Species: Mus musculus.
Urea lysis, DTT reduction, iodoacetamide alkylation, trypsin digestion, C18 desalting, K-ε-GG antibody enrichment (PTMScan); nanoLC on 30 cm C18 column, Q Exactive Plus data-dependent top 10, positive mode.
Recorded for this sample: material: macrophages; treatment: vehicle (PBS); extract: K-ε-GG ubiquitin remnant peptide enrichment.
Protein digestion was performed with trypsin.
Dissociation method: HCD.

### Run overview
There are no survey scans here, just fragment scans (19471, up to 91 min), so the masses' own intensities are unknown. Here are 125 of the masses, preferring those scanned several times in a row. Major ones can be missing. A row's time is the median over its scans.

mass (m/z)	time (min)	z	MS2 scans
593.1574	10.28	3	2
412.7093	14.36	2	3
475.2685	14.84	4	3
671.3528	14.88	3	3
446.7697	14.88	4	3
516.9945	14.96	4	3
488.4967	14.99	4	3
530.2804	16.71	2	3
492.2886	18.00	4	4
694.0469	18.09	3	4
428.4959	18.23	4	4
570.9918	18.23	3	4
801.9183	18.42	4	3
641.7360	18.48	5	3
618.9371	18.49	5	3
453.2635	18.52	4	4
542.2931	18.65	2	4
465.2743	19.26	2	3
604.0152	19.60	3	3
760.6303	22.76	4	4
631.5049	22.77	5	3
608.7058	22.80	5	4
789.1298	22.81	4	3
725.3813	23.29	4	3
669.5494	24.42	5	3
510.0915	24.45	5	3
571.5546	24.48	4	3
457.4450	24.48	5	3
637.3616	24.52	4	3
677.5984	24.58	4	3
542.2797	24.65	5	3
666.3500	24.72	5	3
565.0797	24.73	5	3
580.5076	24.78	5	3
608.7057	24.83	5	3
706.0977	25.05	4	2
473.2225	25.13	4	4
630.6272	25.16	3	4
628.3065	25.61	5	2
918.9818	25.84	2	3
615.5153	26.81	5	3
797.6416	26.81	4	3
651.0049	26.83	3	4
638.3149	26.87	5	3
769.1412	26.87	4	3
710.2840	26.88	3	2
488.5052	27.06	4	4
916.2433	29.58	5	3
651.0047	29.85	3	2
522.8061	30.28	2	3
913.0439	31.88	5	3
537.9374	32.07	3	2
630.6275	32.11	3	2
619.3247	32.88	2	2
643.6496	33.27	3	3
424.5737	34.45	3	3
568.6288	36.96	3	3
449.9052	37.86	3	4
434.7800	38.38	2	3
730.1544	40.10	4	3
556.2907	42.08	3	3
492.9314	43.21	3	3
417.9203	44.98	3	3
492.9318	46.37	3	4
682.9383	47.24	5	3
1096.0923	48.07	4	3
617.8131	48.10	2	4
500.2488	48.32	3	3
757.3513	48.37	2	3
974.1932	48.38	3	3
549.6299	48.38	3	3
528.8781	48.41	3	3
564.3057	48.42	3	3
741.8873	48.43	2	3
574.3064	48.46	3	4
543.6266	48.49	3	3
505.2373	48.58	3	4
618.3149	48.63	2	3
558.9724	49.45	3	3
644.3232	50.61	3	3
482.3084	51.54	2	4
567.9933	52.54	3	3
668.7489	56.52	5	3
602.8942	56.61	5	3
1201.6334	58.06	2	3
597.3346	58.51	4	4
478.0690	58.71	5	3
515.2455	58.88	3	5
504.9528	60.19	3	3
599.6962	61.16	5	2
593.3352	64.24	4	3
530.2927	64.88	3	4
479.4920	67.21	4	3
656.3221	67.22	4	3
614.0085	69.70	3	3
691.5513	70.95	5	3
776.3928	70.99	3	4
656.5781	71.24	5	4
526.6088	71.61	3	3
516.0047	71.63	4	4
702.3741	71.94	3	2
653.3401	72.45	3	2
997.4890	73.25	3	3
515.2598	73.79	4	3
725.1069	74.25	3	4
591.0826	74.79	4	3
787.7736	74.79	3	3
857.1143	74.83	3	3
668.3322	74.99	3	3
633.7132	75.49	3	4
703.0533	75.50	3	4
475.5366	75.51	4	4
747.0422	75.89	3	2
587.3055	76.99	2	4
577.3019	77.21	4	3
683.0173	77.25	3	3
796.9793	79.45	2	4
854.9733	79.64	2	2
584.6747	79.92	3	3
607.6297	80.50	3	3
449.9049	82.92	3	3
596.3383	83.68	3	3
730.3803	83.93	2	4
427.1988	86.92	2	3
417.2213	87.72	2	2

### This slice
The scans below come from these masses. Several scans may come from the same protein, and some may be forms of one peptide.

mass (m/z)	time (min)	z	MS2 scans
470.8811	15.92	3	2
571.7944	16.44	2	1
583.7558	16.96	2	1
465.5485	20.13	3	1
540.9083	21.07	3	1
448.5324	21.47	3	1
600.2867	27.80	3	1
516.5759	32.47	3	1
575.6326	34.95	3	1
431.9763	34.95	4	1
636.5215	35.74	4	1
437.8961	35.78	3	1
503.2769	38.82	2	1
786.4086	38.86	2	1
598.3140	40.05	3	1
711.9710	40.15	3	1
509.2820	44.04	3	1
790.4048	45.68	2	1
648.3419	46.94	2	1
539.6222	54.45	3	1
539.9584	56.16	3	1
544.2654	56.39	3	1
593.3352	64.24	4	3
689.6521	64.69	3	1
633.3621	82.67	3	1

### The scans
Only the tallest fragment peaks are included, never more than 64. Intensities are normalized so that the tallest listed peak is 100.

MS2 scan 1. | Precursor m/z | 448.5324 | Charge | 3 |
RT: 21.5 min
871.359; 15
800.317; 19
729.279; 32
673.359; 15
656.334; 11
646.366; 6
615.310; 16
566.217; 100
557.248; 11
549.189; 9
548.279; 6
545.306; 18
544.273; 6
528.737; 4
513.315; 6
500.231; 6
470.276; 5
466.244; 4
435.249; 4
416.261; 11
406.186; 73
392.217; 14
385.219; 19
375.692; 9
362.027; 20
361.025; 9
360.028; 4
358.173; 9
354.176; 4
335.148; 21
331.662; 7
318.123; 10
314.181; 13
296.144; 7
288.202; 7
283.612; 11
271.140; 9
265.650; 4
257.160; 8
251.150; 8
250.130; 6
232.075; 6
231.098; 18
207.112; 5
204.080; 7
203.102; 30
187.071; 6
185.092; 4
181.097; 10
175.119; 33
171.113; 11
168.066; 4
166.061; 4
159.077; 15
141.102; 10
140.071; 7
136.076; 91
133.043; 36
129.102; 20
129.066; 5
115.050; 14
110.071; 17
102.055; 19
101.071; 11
Peak annotations: {"175.119": "y1+", "335.148": "y2+", "406.186": "y3+", "566.217": "y4+", "283.612": "y4++", "729.279": "y5+", "800.317": "y6+", "871.359": "y7+", "557.248": "y8++", "231.098": "b2+", "544.273": "b4+", "615.310": "b5+", "318.123": "y2-NH3+", "549.189": "y4-NH3+", "203.102": "a2+", "204.080": "internal-C[Carbamidomethyl]A-CO", "232.075": "internal-C[Carbamidomethyl]A", "314.181": "internal-K[GG]A", "385.219": "internal-K[GG]AA", "548.279": "internal-K[GG]AAY", "102.055": "imm(E)", "133.043": "imm(C(cam))", "136.076": "imm(Y)"}
Putative IDs:
1. TEK[GG]AAYC[Carbamidomethyl]AC[Carbamidomethyl]R	99%
From: Prolow-density lipoprotein receptor-related protein 1 (Lrp1, Q91ZX7)

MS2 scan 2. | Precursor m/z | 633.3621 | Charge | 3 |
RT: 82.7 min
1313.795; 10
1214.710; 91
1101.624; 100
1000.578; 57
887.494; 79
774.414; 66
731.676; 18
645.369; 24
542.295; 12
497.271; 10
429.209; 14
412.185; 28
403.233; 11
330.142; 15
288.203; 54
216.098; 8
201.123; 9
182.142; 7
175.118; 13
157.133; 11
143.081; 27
Peak annotations: {"175.118": "y1+", "288.203": "y2+", "403.233": "y3+", "645.369": "y4+", "774.414": "y5+", "887.494": "y6+", "1000.578": "y7+", "1101.624": "y8+", "1214.710": "y9+", "143.081": "b2+", "201.123": "internal-LS", "216.098": "internal-SGA", "330.142": "internal-SGAN"}
Putative IDs:
1. AALSGANVLTLIEK[GG]DIR	99%
From: Prolow-density lipoprotein receptor-related protein 1 (Lrp1, Q91ZX7)

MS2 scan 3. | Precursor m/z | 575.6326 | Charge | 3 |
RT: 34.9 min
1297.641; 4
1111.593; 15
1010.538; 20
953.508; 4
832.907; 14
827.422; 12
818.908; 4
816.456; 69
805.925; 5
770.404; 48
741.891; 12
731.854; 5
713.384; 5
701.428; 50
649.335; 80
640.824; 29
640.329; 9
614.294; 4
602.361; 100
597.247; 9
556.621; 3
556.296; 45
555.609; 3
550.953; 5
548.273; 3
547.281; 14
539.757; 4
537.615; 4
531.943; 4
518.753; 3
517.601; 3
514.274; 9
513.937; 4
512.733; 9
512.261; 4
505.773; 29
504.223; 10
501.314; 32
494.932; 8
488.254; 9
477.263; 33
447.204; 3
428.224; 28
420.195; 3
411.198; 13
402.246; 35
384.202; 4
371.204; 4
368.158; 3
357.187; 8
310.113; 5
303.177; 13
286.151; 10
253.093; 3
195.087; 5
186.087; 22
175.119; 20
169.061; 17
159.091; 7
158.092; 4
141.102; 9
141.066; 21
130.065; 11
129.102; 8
Peak annotations: {"175.119": "y1+", "303.177": "y2+", "402.246": "y3+", "501.314": "y4+", "602.361": "y5+", "701.428": "y6+", "816.456": "y7+", "953.508": "y8+", "477.263": "y8++", "1010.538": "y9+", "505.773": "y9++", "1111.593": "y10+", "556.296": "y10++", "649.335": "y11++", "770.404": "y12++", "513.937": "y12+++", "827.422": "y13++", "186.087": "b2+", "428.224": "b3+", "512.733": "b8++", "286.151": "y2-NH3+", "640.329": "y11-H2O++", "640.824": "y11-NH3++", "818.908": "y13-NH3++", "169.061": "b2-NH3+", "411.198": "b3-NH3+", "504.223": "b8-NH3++", "158.092": "a2+", "195.087": "internal-GH", "253.093": "internal-HN[Deamidated]", "310.113": "internal-GHN[Deamidated]", "357.187": "internal-NK[GG]", "159.091": "imm(W)"}
Putative IDs:
1. ANK[GG]WTGHN[Deamidated]VTVVQR	90%
From: Prolow-density lipoprotein receptor-related protein 1 (Lrp1, Q91ZX7)

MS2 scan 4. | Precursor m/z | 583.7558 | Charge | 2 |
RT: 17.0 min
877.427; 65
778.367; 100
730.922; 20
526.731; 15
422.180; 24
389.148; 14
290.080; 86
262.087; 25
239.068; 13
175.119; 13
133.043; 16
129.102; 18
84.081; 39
Peak annotations: {"175.119": "y1+", "422.180": "y3+", "778.367": "y5+", "877.427": "y6+", "290.080": "b2+", "389.148": "b3+", "133.043": "a1+", "262.087": "a2+"}
Putative IDs:
1. C[Carbamidomethyl]EVNK[GG]C[Carbamidomethyl]SR	99%
From: Prolow-density lipoprotein receptor-related protein 1 (Lrp1, Q91ZX7)

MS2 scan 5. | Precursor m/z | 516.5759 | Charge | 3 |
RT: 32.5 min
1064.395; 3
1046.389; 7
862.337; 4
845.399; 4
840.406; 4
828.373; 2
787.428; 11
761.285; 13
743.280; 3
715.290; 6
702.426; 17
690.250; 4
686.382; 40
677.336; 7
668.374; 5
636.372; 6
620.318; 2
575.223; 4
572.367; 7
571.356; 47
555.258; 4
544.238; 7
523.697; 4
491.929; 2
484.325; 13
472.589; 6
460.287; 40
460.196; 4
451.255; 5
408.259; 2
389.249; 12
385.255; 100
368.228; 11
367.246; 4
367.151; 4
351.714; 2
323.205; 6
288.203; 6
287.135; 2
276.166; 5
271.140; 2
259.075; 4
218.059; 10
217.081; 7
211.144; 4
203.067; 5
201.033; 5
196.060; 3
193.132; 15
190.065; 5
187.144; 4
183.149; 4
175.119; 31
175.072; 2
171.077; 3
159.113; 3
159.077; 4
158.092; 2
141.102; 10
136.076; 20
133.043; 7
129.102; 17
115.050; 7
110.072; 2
Peak annotations: {"175.119": "y1+", "288.203": "y2+", "385.255": "y3+", "193.132": "y3++", "484.325": "y4+", "571.356": "y5+", "686.382": "y6+", "787.428": "y7+", "218.059": "b2+", "460.196": "b3+", "575.223": "b4+", "690.250": "b5+", "761.285": "b6+", "862.337": "b7+", "1064.395": "b9+", "158.092": "y1-NH3+", "367.246": "y3-H2O+", "368.228": "y3-NH3+", "668.374": "y6-H2O+", "743.280": "b6-H2O+", "1046.389": "b9-H2O+", "523.697": "b9-H2O++", "190.065": "a2+", "175.072": "internal-DS-CO", "183.149": "internal-PL-CO", "203.067": "internal-DS", "211.144": "internal-PL", "217.081": "internal-TD", "544.238": "internal-K[GG]DN[Deamidated]A", "133.043": "imm(C(cam))"}
Putative IDs:
1. GC[Carbamidomethyl]K[GG]DN[Deamidated]ATDSVPLR	90%
From: Prolow-density lipoprotein receptor-related protein 1 (Lrp1, Q91ZX7)

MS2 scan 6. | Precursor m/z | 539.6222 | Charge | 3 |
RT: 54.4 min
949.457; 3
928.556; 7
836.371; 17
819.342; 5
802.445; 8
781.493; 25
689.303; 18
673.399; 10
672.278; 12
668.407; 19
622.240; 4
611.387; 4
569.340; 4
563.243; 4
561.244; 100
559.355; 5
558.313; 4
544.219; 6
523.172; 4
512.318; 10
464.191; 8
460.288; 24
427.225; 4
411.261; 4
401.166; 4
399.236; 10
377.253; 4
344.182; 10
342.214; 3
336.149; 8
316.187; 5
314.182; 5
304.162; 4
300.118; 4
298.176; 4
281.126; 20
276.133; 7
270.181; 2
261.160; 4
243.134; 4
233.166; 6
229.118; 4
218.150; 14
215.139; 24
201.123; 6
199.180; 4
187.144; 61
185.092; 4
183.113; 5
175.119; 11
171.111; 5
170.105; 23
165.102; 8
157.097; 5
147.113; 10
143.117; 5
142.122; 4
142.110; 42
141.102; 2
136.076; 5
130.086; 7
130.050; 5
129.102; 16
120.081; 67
Peak annotations: {"175.119": "y1+", "304.162": "y2+", "464.191": "y3+", "561.244": "y4+", "281.126": "y4++", "689.303": "y5+", "836.371": "y6+", "949.457": "y7+", "171.111": "b2+", "270.181": "b3+", "512.318": "b4+", "569.340": "b5+", "668.407": "b6+", "781.493": "b7+", "928.556": "b8+", "544.219": "y4-NH3+", "672.278": "y5-NH3+", "336.149": "y5-H2O++", "819.342": "y6-NH3+", "143.117": "a2+", "129.102": "internal-GV-CO", "157.097": "internal-GV", "233.166": "internal-LF-CO", "261.160": "internal-LF", "276.133": "internal-FQ", "342.214": "internal-VK[GG]", "399.236": "internal-GVK[GG]", "120.081": "imm(F)"}
Putative IDs:
1. LGVK[GG]GVLFQPC[Carbamidomethyl]ER	99%
From: Prolow-density lipoprotein receptor-related protein 1 (Lrp1, Q91ZX7)

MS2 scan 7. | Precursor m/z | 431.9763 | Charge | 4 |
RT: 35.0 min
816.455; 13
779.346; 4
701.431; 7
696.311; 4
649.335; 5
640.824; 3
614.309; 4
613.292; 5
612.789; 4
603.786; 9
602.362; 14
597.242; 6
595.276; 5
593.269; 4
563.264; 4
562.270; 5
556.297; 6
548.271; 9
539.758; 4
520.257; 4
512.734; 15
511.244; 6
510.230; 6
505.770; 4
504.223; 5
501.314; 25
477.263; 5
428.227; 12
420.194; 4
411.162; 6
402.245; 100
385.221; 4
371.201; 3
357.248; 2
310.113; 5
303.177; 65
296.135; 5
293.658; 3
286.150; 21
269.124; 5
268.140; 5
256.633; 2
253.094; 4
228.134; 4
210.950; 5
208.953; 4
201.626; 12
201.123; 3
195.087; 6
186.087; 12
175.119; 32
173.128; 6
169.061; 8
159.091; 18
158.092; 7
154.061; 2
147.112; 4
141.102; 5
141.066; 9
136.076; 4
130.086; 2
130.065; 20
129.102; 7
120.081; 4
The same neutral mass as scan 3, at another charge and at about the same time. Recurring here: scan 3's y4+, y5+, y6+, y7+, y8++, y9++, y10++ and y11++.
Peak annotations: {"175.119": "y1+", "303.177": "y2+", "402.245": "y3+", "201.626": "y3++", "501.314": "y4+", "602.362": "y5+", "701.431": "y6+", "816.455": "y7+", "477.263": "y8++", "505.770": "y9++", "556.297": "y10++", "371.201": "y10+++", "649.335": "y11++", "186.087": "b2+", "428.227": "b3+", "614.309": "b4+", "512.734": "b8++", "562.270": "b9++", "612.789": "b10++", "286.150": "y2-NH3+", "385.221": "y3-NH3+", "640.824": "y11-NH3++", "169.061": "b2-NH3+", "504.223": "b8-NH3++", "603.786": "b10-H2O++", "158.092": "a2+", "173.128": "internal-VT-CO", "195.087": "internal-GH", "201.123": "internal-VT", "228.134": "internal-VQ", "253.094": "internal-HN[Deamidated]", "296.135": "internal-TGH", "310.113": "internal-GHN[Deamidated]", "411.162": "internal-TGHN[Deamidated]", "159.091": "imm(W)", "613.292": "b10++ M+1"}
Putative IDs:
1. ANK[GG]WTGHN[Deamidated]VTVVQR	90%
From: Prolow-density lipoprotein receptor-related protein 1 (Lrp1, Q91ZX7)

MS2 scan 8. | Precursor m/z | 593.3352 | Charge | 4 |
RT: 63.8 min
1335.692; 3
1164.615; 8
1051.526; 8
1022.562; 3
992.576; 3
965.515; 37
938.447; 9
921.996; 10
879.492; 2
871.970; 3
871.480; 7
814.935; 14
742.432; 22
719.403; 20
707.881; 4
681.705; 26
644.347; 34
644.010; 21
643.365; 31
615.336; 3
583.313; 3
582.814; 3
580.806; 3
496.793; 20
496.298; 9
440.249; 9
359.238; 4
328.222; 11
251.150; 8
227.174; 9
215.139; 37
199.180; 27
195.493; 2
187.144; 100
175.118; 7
Peak annotations: {"175.118": "y1+", "359.238": "y3+", "496.298": "y4+", "643.365": "y5+", "742.432": "y6+", "879.492": "y7+", "440.249": "y7++", "992.576": "y8+", "496.793": "y8++", "1335.692": "y11+", "871.480": "y14++", "921.996": "y15++", "965.515": "y16++", "644.010": "y16+++", "681.705": "y17+++", "719.403": "y18+++", "215.139": "b2+", "328.222": "b3+", "187.144": "a2+", "199.180": "internal-LL-CO", "227.174": "internal-LL", "251.150": "internal-LH", "644.347": "y16+++ M+1"}
Putative IDs:
1. TLLISTLHRPMDLHVFHALR	99%
From: Prolow-density lipoprotein receptor-related protein 1 (Lrp1, Q91ZX7)

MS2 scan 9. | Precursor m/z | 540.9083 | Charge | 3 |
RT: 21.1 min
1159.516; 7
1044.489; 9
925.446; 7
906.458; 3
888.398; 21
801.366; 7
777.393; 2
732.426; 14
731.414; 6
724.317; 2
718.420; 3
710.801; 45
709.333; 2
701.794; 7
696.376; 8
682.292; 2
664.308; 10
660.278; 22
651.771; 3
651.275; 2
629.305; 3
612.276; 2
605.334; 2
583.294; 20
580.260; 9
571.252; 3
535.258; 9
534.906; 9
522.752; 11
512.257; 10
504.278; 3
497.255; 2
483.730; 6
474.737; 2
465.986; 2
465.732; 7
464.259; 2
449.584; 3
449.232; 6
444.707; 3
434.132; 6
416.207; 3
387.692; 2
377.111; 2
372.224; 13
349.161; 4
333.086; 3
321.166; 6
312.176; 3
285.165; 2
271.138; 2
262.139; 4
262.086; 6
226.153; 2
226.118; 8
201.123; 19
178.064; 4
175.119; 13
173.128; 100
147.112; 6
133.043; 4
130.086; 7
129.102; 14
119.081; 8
Peak annotations: {"147.112": "y1+", "262.139": "y2+", "504.278": "y3+", "664.308": "y4+", "801.366": "y5+", "888.398": "y6+", "444.707": "y6++", "1044.489": "y8+", "522.752": "y8++", "1159.516": "y9+", "580.260": "y9++", "660.278": "y10++", "710.801": "y11++", "201.123": "b2+", "129.102": "y1-H2O+", "130.086": "y1-NH3+", "571.252": "y9-H2O++", "651.275": "y10-H2O++", "701.794": "y11-H2O++", "173.128": "a2+", "534.906": "p-H2O+++", "262.086": "internal-TC[Carbamidomethyl]", "333.086": "internal-C[Carbamidomethyl]DG", "377.111": "internal-TC[Carbamidomethyl]D", "434.132": "internal-TC[Carbamidomethyl]DG", "133.043": "imm(C(cam))", "651.771": "y10-H2O++ M+1"}
Putative IDs:
1. SLTC[Carbamidomethyl]DGVSHC[Carbamidomethyl]K[GG]DK	99%
From: Prolow-density lipoprotein receptor-related protein 1 (Lrp1, Q91ZX7)

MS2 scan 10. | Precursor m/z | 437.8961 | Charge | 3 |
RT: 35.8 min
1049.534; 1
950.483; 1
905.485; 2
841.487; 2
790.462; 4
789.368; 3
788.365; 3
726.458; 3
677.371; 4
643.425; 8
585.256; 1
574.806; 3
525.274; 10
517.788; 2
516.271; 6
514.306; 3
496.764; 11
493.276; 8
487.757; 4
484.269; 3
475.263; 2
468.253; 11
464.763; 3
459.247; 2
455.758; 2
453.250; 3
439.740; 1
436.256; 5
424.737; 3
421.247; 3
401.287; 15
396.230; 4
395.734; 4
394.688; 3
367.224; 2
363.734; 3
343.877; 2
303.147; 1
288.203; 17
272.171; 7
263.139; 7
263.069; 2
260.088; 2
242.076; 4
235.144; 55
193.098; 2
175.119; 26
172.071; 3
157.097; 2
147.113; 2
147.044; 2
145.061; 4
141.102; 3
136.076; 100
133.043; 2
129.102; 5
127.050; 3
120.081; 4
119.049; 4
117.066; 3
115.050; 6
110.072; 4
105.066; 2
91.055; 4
Peak annotations: {"175.119": "y1+", "288.203": "y2+", "401.287": "y3+", "643.425": "y4+", "790.462": "y5+", "395.734": "y5++", "905.485": "y6+", "453.250": "y6++", "496.764": "y7++", "1049.534": "y8+", "525.274": "y8++", "574.806": "y9++", "263.139": "b2+", "726.458": "y5-CH4SO+", "363.734": "y5-CH4SO++", "841.487": "y6-CH4SO+", "421.247": "y6-CH4SO++", "464.763": "y7-CH4SO++", "487.757": "y7-H2O++", "493.276": "y8-CH4SO++", "516.271": "y8-H2O++", "235.144": "a2+", "117.066": "internal-GS-CO", "127.050": "internal-GS-H2O", "129.102": "internal-VG-CO", "145.061": "internal-GS", "157.097": "internal-VG", "242.076": "internal-GSD-H2O", "260.088": "internal-GSD", "263.069": "internal-DM[Oxidation]", "136.076": "imm(Y)"}
Putative IDs:
1. YVGSDM[Oxidation]K[GG]LLR	99%
From: Prolow-density lipoprotein receptor-related protein 1 (Lrp1, Q91ZX7)

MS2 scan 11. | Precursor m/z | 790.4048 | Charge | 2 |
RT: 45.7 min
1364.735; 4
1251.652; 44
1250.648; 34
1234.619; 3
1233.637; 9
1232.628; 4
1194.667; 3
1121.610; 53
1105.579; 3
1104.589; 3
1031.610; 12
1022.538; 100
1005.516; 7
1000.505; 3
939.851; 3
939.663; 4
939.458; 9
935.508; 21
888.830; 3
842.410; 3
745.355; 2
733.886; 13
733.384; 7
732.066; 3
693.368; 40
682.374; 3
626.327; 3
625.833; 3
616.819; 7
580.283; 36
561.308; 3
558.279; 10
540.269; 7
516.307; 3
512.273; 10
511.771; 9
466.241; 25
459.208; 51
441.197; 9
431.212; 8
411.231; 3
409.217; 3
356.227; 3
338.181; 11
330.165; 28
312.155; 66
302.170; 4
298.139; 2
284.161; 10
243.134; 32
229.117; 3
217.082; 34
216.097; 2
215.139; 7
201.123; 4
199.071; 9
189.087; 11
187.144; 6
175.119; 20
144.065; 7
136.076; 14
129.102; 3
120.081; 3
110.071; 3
Peak annotations: {"175.119": "y1+", "338.181": "y2+", "409.217": "y3+", "466.241": "y4+", "580.283": "y5+", "693.368": "y6+", "935.508": "y7+", "1022.538": "y8+", "511.771": "y8++", "1121.610": "y9+", "561.308": "y9++", "1250.648": "y10+", "625.833": "y10++", "682.374": "y11++", "217.082": "b2+", "330.165": "b3+", "459.208": "b4+", "558.279": "b5+", "1005.516": "y8-NH3+", "1104.589": "y9-NH3+", "1232.628": "y10-H2O+", "1233.637": "y10-NH3+", "616.819": "y10-H2O++", "199.071": "b2-H2O+", "312.155": "b3-H2O+", "441.197": "b4-H2O+", "540.269": "b5-H2O+", "189.087": "a2+", "302.170": "a3+", "431.212": "a4+", "187.144": "internal-TI-CO", "201.123": "internal-EV-CO", "215.139": "internal-TI", "229.117": "internal-EV", "243.134": "internal-IE", "356.227": "internal-K[GG]L", "136.076": "imm(Y)", "512.273": "y8++ M+1", "1251.652": "y10+ M+1"}
Putative IDs:
1. DTIEVSK[GG]LNGAYR	99%
From: Prolow-density lipoprotein receptor-related protein 1 (Lrp1, Q91ZX7)

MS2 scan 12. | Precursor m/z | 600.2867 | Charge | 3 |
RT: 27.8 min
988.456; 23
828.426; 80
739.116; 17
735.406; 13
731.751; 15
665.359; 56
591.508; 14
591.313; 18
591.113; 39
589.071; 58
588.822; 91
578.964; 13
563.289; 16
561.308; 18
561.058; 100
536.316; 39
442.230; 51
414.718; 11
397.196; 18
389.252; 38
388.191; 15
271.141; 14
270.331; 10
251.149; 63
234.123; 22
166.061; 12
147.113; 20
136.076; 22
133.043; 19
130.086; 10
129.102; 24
Peak annotations: {"147.113": "y1+", "389.252": "y2+", "536.316": "y3+", "665.359": "y4+", "828.426": "y5+", "414.718": "y5++", "988.456": "y6+", "251.149": "b2+", "129.102": "y1-H2O+", "130.086": "y1-NH3+", "397.196": "b7-H2O++", "133.043": "imm(C(cam))", "136.076": "imm(Y)"}
Putative IDs:
1. LHKDN[Deamidated]TTC[Carbamidomethyl]YEFK[GG]K	85%
2. other	15%
From: Prolow-density lipoprotein receptor-related protein 1 (Lrp1, Q91ZX7)

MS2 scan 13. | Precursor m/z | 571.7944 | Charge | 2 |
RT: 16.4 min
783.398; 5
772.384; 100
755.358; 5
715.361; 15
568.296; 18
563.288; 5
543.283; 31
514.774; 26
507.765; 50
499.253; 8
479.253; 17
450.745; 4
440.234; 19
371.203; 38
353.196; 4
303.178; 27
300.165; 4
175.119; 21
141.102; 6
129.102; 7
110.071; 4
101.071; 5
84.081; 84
Peak annotations: {"175.119": "y1+", "303.178": "y2+", "440.234": "y3+", "568.296": "y4+", "715.361": "y5+", "772.384": "y6+", "507.765": "y7++", "543.283": "y8++", "371.203": "b3+", "755.358": "y6-NH3+", "499.253": "y7-NH3++", "353.196": "b3-H2O+", "101.071": "a2+", "563.288": "p-NH3++", "300.165": "internal-K[GG]G", "110.071": "imm(H)"}
Putative IDs:
1. GAK[GG]GFQHQR	99%
From: Prolow-density lipoprotein receptor-related protein 1 (Lrp1, Q91ZX7)

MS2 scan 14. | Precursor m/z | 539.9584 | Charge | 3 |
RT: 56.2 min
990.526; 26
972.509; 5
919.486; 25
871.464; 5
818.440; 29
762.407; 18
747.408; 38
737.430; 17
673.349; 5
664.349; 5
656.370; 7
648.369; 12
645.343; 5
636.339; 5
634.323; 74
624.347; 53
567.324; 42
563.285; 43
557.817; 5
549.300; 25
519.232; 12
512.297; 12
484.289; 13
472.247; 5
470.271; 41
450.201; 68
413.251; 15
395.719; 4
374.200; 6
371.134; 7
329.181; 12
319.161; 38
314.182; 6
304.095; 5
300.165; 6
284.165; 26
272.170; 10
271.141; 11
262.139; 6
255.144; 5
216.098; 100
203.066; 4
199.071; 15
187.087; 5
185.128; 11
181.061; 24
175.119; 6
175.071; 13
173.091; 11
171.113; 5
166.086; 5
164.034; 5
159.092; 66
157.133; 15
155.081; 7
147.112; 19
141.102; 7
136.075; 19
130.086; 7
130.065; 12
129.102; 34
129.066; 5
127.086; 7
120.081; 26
Peak annotations: {"147.112": "y1+", "262.139": "y2+", "319.161": "y3+", "450.201": "y4+", "563.285": "y5+", "634.323": "y6+", "747.408": "y7+", "818.440": "y8+", "919.486": "y9+", "990.526": "y10+", "645.343": "y12++", "216.098": "b2+", "329.181": "b3+", "871.464": "b8+", "129.102": "y1-H2O+", "130.086": "y1-NH3+", "972.509": "y10-H2O+", "636.339": "y12-H2O++", "199.071": "b2-NH3+", "155.081": "internal-AT-H2O", "157.133": "internal-AL-CO", "171.113": "internal-LG", "173.091": "internal-AT", "185.128": "internal-AL", "272.170": "internal-GK[GG]-CO", "300.165": "internal-GK[GG]", "304.095": "internal-MGD", "314.182": "internal-K[GG]A", "413.251": "internal-LGK[GG]", "472.247": "internal-GK[GG]AT", "484.289": "internal-LGK[GG]A"}
Putative IDs:
1. SQLGK[GG]ATALAIMGDK	99%
From: Prolow-density lipoprotein receptor-related protein 1 (Lrp1, Q91ZX7)

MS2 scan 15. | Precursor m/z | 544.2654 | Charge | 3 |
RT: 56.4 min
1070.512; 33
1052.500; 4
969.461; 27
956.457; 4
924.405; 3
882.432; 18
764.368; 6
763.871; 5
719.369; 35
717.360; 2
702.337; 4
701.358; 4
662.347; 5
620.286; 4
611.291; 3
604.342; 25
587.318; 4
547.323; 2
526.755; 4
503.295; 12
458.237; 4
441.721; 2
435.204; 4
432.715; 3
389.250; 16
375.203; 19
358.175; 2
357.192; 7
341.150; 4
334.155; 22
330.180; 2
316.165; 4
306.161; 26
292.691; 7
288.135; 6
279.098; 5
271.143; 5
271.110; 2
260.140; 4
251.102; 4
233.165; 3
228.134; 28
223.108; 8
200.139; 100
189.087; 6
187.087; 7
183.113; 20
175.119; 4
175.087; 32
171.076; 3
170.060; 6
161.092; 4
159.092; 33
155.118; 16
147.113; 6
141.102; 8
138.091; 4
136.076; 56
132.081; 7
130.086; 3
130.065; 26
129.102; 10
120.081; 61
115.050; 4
Peak annotations: {"147.113": "y1+", "389.250": "y2+", "503.295": "y3+", "604.342": "y4+", "719.369": "y5+", "882.432": "y6+", "441.721": "y6++", "969.461": "y7+", "1070.512": "y8+", "702.337": "y10++", "228.134": "b2+", "375.203": "b3+", "129.102": "y1-H2O+", "130.086": "y1-NH3+", "587.318": "y4-NH3+", "701.358": "y5-H2O+", "432.715": "y6-H2O++", "1052.500": "y8-H2O+", "526.755": "y8-H2O++", "620.286": "y9-NH3++", "357.192": "b3-H2O+", "358.175": "b3-NH3+", "200.139": "a2+", "161.092": "internal-TS-CO", "171.076": "internal-TS-H2O", "189.087": "internal-TS", "223.108": "internal-SY-CO", "251.102": "internal-SY", "260.140": "internal-WT-CO", "279.098": "internal-YD", "288.135": "internal-WT", "306.161": "internal-FW-CO", "334.155": "internal-FW", "435.204": "internal-FWT", "458.237": "internal-TNK[GG]", "120.081": "imm(F)", "136.076": "imm(Y)", "159.092": "imm(W)"}
Putative IDs:
1. NLFWTSYDTNK[GG]K	99%
From: Prolow-density lipoprotein receptor-related protein 1 (Lrp1, Q91ZX7)

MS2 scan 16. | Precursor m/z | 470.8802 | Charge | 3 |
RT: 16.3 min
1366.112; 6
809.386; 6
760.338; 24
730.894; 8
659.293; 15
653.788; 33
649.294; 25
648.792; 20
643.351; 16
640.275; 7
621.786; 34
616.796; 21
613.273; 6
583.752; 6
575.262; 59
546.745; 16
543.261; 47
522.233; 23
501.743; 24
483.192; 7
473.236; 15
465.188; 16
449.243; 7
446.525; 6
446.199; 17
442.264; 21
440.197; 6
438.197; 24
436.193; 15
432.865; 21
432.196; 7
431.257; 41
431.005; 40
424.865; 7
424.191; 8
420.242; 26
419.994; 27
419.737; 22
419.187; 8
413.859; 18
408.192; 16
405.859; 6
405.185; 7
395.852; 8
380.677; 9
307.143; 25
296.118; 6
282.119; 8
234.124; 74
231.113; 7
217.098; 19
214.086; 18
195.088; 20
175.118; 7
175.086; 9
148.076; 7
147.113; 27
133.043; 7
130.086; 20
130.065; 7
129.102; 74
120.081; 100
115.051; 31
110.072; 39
Peak annotations: {"147.113": "y1+", "307.143": "y2+", "408.192": "y3+", "522.233": "y4+", "659.293": "y5+", "760.338": "y6+", "380.677": "y6++", "501.743": "y7++", "575.262": "y8++", "648.792": "y9++", "432.865": "y9+++", "129.102": "y1-H2O+", "130.086": "y1-NH3+", "543.261": "y8-CH4SO++", "616.796": "y9-CH4SO++", "640.275": "y9-NH3++", "436.193": "b6-H2O++", "234.124": "a2+", "110.072": "imm(H)", "120.081": "imm(F)", "133.043": "imm(C(cam))", "649.294": "y9++ M+1"}
Putative IDs:
1. NFM[Oxidation]K[GG]THNTC[Carbamidomethyl]K	99%
From: Prolow-density lipoprotein receptor-related protein 1 (Lrp1, Q91ZX7)

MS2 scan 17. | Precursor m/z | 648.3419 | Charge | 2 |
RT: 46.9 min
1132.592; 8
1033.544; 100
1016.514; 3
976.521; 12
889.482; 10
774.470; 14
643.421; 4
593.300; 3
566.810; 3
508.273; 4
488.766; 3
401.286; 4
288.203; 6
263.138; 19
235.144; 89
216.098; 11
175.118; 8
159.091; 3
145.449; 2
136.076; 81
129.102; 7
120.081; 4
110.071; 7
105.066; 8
Compared with scan 10, this peptide measures about 16.00 Da lighter. The peaks in common include scan 10's b2+, y1+, y2+, y3+ and y4+. Shifted by that mass, divided by the ion's charge: scan 10's y5+ to 774.470, y6+ to 889.482, y7++ to 488.766, y8+ to 1033.544, y9++ to 566.810.
Peak annotations: {"175.118": "y1+", "288.203": "y2+", "401.286": "y3+", "643.421": "y4+", "774.470": "y5+", "889.482": "y6+", "976.521": "y7+", "488.766": "y7++", "1033.544": "y8+", "566.810": "y9++", "263.138": "b2+", "1016.514": "y8-NH3+", "508.273": "y8-H2O++", "235.144": "a2+", "136.076": "imm(Y)"}
Putative IDs:
1. YVGSDMK[GG]LLR	99%
From: Prolow-density lipoprotein receptor-related protein 1 (Lrp1, Q91ZX7)

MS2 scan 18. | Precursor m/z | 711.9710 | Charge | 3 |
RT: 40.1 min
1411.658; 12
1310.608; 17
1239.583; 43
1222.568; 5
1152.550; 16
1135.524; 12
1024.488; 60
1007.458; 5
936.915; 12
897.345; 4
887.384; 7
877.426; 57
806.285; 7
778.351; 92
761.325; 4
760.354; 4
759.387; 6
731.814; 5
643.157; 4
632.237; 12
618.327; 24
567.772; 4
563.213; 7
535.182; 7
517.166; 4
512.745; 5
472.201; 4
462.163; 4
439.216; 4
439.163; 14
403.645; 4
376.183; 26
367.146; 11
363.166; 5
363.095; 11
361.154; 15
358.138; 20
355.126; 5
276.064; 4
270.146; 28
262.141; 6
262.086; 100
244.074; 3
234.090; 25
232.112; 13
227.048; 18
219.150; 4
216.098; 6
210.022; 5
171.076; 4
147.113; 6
Peak annotations: {"147.113": "y1+", "262.141": "y2+", "376.183": "y3+", "618.327": "y4+", "778.351": "y5+", "877.426": "y6+", "439.216": "y6++", "1024.488": "y7+", "512.745": "y7++", "1152.550": "y8+", "1239.583": "y9+", "1310.608": "y10+", "1411.658": "y11+", "887.384": "y14++", "936.915": "y15++", "262.086": "b2+", "361.154": "b3+", "563.213": "b5+", "761.325": "y5-NH3+", "1007.458": "y7-NH3+", "1135.524": "y8-NH3+", "567.772": "y8-H2O++", "1222.568": "y9-NH3+", "244.074": "b2-H2O+", "806.285": "b7-H2O+", "234.090": "a2+", "216.098": "internal-SQ", "276.064": "internal-N[Deamidated]C[Carbamidomethyl]", "363.095": "internal-SN[Deamidated]C[Carbamidomethyl]", "363.166": "internal-SQF", "462.163": "internal-C[Carbamidomethyl]VSN[Deamidated]"}
Putative IDs:
1. TC[Carbamidomethyl]VSN[Deamidated]C[Carbamidomethyl]TASQFVC[Carbamidomethyl]K[GG]NDK	90%
From: Prolow-density lipoprotein receptor-related protein 1 (Lrp1, Q91ZX7)

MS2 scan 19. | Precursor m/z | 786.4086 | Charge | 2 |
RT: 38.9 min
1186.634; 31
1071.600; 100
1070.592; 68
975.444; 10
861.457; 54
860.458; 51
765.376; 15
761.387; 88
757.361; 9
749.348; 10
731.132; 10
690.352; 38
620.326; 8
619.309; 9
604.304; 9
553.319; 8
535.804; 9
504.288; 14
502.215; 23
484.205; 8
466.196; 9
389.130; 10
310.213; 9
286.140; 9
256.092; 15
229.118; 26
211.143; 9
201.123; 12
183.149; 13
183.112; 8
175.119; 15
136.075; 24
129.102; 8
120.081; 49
Peak annotations: {"175.119": "y1+", "504.288": "y3+", "619.309": "y4+", "690.352": "y5+", "761.387": "y6+", "860.458": "y7+", "1070.592": "y9+", "535.804": "y9++", "229.118": "b2+", "286.140": "b3+", "502.215": "b5+", "484.205": "b5-H2O+", "201.123": "a2+", "183.149": "internal-PI-CO", "211.143": "internal-PI", "310.213": "internal-PIV", "389.130": "internal-N[Deamidated]GTD", "861.457": "y7+ M+1"}
Putative IDs:
1. LN[Deamidated]GTDPIVAADSK[GG]R	90%
From: Prolow-density lipoprotein receptor-related protein 1 (Lrp1, Q91ZX7)

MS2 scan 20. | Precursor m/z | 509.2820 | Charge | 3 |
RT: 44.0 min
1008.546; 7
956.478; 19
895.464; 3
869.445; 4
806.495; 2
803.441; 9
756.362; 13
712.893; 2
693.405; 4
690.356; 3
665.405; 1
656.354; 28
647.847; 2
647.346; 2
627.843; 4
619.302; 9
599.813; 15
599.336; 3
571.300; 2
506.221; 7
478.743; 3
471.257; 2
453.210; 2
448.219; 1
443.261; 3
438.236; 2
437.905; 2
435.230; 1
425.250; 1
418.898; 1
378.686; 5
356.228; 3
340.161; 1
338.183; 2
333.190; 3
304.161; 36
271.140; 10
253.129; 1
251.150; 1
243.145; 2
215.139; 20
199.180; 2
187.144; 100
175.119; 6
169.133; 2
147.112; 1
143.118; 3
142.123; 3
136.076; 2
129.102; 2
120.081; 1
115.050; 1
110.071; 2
Peak annotations: {"175.119": "y1+", "304.161": "y2+", "506.221": "y4+", "619.302": "y5+", "756.362": "y6+", "378.686": "y6++", "869.445": "y7+", "435.230": "y7++", "956.478": "y8+", "478.743": "y8++", "599.813": "y9++", "656.354": "y10++", "437.905": "y10+++", "712.893": "y11++", "215.139": "b2+", "647.346": "y10-H2O++", "187.144": "a2+", "251.150": "internal-IH", "338.183": "internal-SIH", "356.228": "internal-LK[GG]", "425.250": "internal-LK[GG]S-H2O", "443.261": "internal-LK[GG]S", "453.210": "internal-HLSD", "110.071": "imm(H)", "438.236": "y10+++ M+1", "647.847": "y10-H2O++ M+1"}
Putative IDs:
1. TILK[GG]SIHLSDER	99%
From: Prolow-density lipoprotein receptor-related protein 1 (Lrp1, Q91ZX7)

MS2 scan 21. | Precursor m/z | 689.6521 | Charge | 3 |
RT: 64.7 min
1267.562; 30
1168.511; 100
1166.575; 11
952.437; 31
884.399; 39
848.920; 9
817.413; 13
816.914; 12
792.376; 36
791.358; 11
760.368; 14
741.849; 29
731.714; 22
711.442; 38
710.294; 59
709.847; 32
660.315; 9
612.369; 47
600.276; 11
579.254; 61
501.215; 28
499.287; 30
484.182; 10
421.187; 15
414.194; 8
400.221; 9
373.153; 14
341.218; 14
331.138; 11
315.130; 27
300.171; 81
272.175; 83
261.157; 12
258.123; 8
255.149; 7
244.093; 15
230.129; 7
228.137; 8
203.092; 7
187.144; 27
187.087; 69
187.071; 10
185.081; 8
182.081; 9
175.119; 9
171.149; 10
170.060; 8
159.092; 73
Peak annotations: {"261.157": "y2+", "421.187": "y3+", "579.254": "y5+", "710.294": "y6+", "952.437": "y7+", "1168.511": "y9+", "1267.562": "y10+", "791.358": "y13++", "884.399": "y14++", "300.171": "b2+", "272.175": "a2+", "187.071": "internal-AD", "228.137": "internal-QV", "230.129": "internal-WA-CO", "244.093": "internal-DQ", "258.123": "internal-WA", "315.130": "internal-ADQ", "373.153": "internal-WAD", "159.092": "imm(W)"}
Putative IDs:
1. LWWADQVSEK[GG]MGTC[Carbamidomethyl]NK	99%
From: Prolow-density lipoprotein receptor-related protein 1 (Lrp1, Q91ZX7)

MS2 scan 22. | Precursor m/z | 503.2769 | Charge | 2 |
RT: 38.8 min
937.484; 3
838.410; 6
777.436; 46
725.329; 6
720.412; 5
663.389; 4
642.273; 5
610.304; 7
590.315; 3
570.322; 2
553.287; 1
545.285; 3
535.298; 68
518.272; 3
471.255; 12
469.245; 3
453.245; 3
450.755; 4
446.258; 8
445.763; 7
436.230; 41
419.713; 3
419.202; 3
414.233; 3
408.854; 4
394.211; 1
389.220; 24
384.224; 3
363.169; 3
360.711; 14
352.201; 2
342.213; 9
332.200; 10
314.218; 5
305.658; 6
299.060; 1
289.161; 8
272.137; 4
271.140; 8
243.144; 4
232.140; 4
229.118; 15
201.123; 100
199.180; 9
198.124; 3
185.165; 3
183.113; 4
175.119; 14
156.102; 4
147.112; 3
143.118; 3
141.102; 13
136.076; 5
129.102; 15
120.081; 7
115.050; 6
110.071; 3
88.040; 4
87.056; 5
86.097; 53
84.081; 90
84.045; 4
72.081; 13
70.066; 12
Peak annotations: {"175.119": "y1+", "289.161": "y2+", "436.230": "y3+", "535.298": "y4+", "777.436": "y5+", "389.220": "y5++", "445.763": "y6++", "229.118": "b2+", "471.255": "b3+", "570.322": "b4+", "272.137": "y2-NH3+", "419.202": "y3-NH3+", "518.272": "y4-NH3+", "453.245": "b3-H2O+", "88.040": "a1+", "201.123": "a2+", "314.218": "internal-K[GG]V-CO", "342.213": "internal-K[GG]V", "72.081": "imm(V)", "86.097": "imm(L/I)", "87.056": "imm(N)", "120.081": "imm(F)"}
Putative IDs:
1. DIK[GG]VFNR	99%
From: Prolow-density lipoprotein receptor-related protein 1 (Lrp1, Q91ZX7)

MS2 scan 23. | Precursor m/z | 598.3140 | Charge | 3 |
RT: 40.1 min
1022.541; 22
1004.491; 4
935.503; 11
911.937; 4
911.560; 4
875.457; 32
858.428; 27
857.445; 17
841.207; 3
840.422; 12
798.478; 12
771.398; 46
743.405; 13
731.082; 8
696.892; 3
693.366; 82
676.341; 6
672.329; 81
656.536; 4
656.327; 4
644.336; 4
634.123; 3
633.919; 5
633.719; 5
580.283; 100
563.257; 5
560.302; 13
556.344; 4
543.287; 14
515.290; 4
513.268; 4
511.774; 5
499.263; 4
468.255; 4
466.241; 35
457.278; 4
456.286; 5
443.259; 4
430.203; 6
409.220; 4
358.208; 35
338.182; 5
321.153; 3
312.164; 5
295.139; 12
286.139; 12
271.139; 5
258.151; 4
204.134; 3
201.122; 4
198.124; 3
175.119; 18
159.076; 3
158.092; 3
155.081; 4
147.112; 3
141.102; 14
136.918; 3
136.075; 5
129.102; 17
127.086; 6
Against scan 11, this peptide measures about 213.13 Da heavier. The peaks in common include that scan's y2+, y3+, y4+, y5+, y6+, y7+, y8+ and y8++. Shifted by that mass: scan 11's b2+ to 430.203 (b4+ here), b3+ to 543.287 (b5+ here), b4+ to 672.329 (b6+ here), b5+ to 771.398 (b7+ here).
Peak annotations: {"175.119": "y1+", "338.182": "y2+", "409.220": "y3+", "466.241": "y4+", "580.283": "y5+", "693.366": "y6+", "935.503": "y7+", "468.255": "y7++", "1022.541": "y8+", "511.774": "y8++", "430.203": "b4+", "543.287": "b5+", "672.329": "b6+", "771.398": "b7+", "858.428": "b8+", "158.092": "y1-NH3+", "321.153": "y2-NH3+", "563.257": "y5-NH3+", "676.341": "y6-NH3+", "840.422": "b8-H2O+", "515.290": "a5+", "644.336": "a6+", "743.405": "a7+", "443.259": "internal-SK[GG]L", "136.075": "imm(Y)"}
Putative IDs:
1. GRDTIEVSK[GG]LNGAYR	99%
From: Prolow-density lipoprotein receptor-related protein 1 (Lrp1, Q91ZX7)

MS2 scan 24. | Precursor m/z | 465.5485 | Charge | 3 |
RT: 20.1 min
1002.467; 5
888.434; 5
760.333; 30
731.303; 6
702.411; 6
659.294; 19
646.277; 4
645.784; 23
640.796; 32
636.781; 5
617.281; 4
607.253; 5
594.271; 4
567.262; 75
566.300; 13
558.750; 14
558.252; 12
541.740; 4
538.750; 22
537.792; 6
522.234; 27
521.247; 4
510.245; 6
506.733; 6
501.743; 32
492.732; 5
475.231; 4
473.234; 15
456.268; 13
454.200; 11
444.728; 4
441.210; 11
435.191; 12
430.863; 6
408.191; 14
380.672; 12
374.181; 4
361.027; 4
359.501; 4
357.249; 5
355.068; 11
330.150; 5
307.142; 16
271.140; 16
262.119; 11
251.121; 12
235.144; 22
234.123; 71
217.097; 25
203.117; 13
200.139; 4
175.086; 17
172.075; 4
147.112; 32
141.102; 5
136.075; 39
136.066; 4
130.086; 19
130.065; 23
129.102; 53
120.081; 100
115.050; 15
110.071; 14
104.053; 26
Compared with scan 16, the neutral mass is about 16.00 Da lighter. The peaks in common include that scan's y1+, y2+, y3+, y4+, y5+, y6+, y6++ and y7++. Moved by the same mass, divided by the ion's charge: scan 16's y8++ to 567.262, y9++ to 640.796.
Peak annotations: {"147.112": "y1+", "307.142": "y2+", "408.191": "y3+", "522.234": "y4+", "659.294": "y5+", "330.150": "y5++", "760.333": "y6+", "380.672": "y6++", "1002.467": "y7+", "501.743": "y7++", "567.262": "y8++", "640.796": "y9++", "262.119": "b2+", "129.102": "y1-H2O+", "130.086": "y1-NH3+", "492.732": "y7-H2O++", "558.252": "y8-H2O++", "558.750": "y8-NH3++", "617.281": "b4-H2O+", "234.123": "a2+", "454.200": "internal-THNT", "475.231": "internal-MK[GG]T", "104.053": "imm(M)", "110.071": "imm(H)", "120.081": "imm(F)"}
Putative IDs:
1. NFMK[GG]THNTC[Carbamidomethyl]K	99%
From: Prolow-density lipoprotein receptor-related protein 1 (Lrp1, Q91ZX7)

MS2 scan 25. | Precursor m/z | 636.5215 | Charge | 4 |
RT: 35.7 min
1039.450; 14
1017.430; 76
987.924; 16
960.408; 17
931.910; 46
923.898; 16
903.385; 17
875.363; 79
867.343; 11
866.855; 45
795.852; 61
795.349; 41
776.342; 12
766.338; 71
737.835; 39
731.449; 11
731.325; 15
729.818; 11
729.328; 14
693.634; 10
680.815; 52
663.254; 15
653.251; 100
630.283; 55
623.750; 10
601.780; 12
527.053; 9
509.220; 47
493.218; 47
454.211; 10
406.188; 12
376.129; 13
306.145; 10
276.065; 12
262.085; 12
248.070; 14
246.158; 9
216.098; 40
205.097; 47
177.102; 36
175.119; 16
Peak annotations: {"175.119": "y1+", "246.158": "y2+", "406.188": "y3+", "493.218": "y4+", "653.251": "y5+", "766.338": "y6+", "903.385": "y7+", "960.408": "y8+", "1017.430": "y9+", "509.220": "y9++", "630.283": "y10++", "680.815": "y11++", "454.211": "y11+++", "737.835": "y12++", "795.349": "y13++", "875.363": "y14++", "931.910": "y15++", "1039.450": "y17++", "205.097": "b2+", "306.145": "b3+", "729.328": "y12-NH3++", "866.855": "y14-NH3++", "663.254": "b6-H2O+", "776.342": "b7-H2O+", "177.102": "a2+", "216.098": "internal-SQ", "248.070": "internal-C[Carbamidomethyl]S", "262.085": "internal-TC[Carbamidomethyl]", "276.065": "internal-C[Carbamidomethyl]N[Deamidated]", "376.129": "internal-C[Carbamidomethyl]SQ", "795.852": "y13++ M+1"}
Putative IDs:
1. FGTC[Carbamidomethyl]SQLC[Carbamidomethyl]N[Deamidated]NTK[GG]GGHLC[Carbamidomethyl]SC[Carbamidomethyl]AR	80%
2. FGTC[Carbamidomethyl]SQLC[Carbamidomethyl]NN[Deamidated]TK[GG]GGHLC[Carbamidomethyl]SC[Carbamidomethyl]AR	5%
From: Prolow-density lipoprotein receptor-related protein 1 (Lrp1, Q91ZX7)

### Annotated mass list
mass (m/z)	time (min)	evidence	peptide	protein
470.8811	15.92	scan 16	NFM[Oxidation]K[GG]THNTC[Carbamidomethyl]K	Lrp1
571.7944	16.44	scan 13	GAK[GG]GFQHQR	Lrp1
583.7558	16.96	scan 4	C[Carbamidomethyl]EVNK[GG]C[Carbamidomethyl]SR	Lrp1
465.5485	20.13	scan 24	NFMK[GG]THNTC[Carbamidomethyl]K	Lrp1
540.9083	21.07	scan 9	SLTC[Carbamidomethyl]DGVSHC[Carbamidomethyl]K[GG]DK	Lrp1
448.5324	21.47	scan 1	TEK[GG]AAYC[Carbamidomethyl]AC[Carbamidomethyl]R	Lrp1
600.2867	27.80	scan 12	LHKDN[Deamidated]TTC[Carbamidomethyl]YEFK[GG]K	Lrp1
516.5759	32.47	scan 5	GC[Carbamidomethyl]K[GG]DN[Deamidated]ATDSVPLR	Lrp1
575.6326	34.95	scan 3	ANK[GG]WTGHN[Deamidated]VTVVQR	Lrp1
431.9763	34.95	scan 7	ANK[GG]WTGHN[Deamidated]VTVVQR	Lrp1
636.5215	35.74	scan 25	FGTC[Carbamidomethyl]SQLC[Carbamidomethyl]N[Deamidated]NTK[GG]GGHLC[Carbamidomethyl]SC[Carbamidomethyl]AR (uncertain)	Lrp1
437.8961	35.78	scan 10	YVGSDM[Oxidation]K[GG]LLR	Lrp1
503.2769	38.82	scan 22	DIK[GG]VFNR	Lrp1
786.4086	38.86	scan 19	LN[Deamidated]GTDPIVAADSK[GG]R	Lrp1
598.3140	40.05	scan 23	GRDTIEVSK[GG]LNGAYR	Lrp1
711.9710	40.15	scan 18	TC[Carbamidomethyl]VSN[Deamidated]C[Carbamidomethyl]TASQFVC[Carbamidomethyl]K[GG]NDK	Lrp1
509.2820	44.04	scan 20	TILK[GG]SIHLSDER	Lrp1
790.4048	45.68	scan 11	DTIEVSK[GG]LNGAYR	Lrp1
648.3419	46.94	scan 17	YVGSDMK[GG]LLR	Lrp1
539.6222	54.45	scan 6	LGVK[GG]GVLFQPC[Carbamidomethyl]ER	Lrp1
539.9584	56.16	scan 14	SQLGK[GG]ATALAIMGDK	Lrp1
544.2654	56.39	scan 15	NLFWTSYDTNK[GG]K	Lrp1
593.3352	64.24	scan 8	TLLISTLHRPMDLHVFHALR	Lrp1
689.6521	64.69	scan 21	LWWADQVSEK[GG]MGTC[Carbamidomethyl]NK	Lrp1
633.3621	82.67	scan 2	AALSGANVLTLIEK[GG]DIR	Lrp1

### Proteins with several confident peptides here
- Scans 1, 2, 3, 4, 5, 6, 7, 8, 9, 10, 11, 12, 13, 14, 15, 16, 17, 18, 19, 20, 21, 22, 23, 24 and 25: 22 peptides of Prolow-density lipoprotein receptor-related protein 1 (Lrp1, Q91ZX7). These scans cover residues 1505-1518, 1572-1584, 1672-1683, 1785-1815, 2124-2136, 2145-2151, 2208-2219, 2362-2378, 2449-2458, 2542-2554, 2651-2663, 3123-3137, 3267-3286, 3330-3346, 3802-3811, 3832-3862, 4075-4088, 4340-4347 and 4451-4459 of its 4545 residues.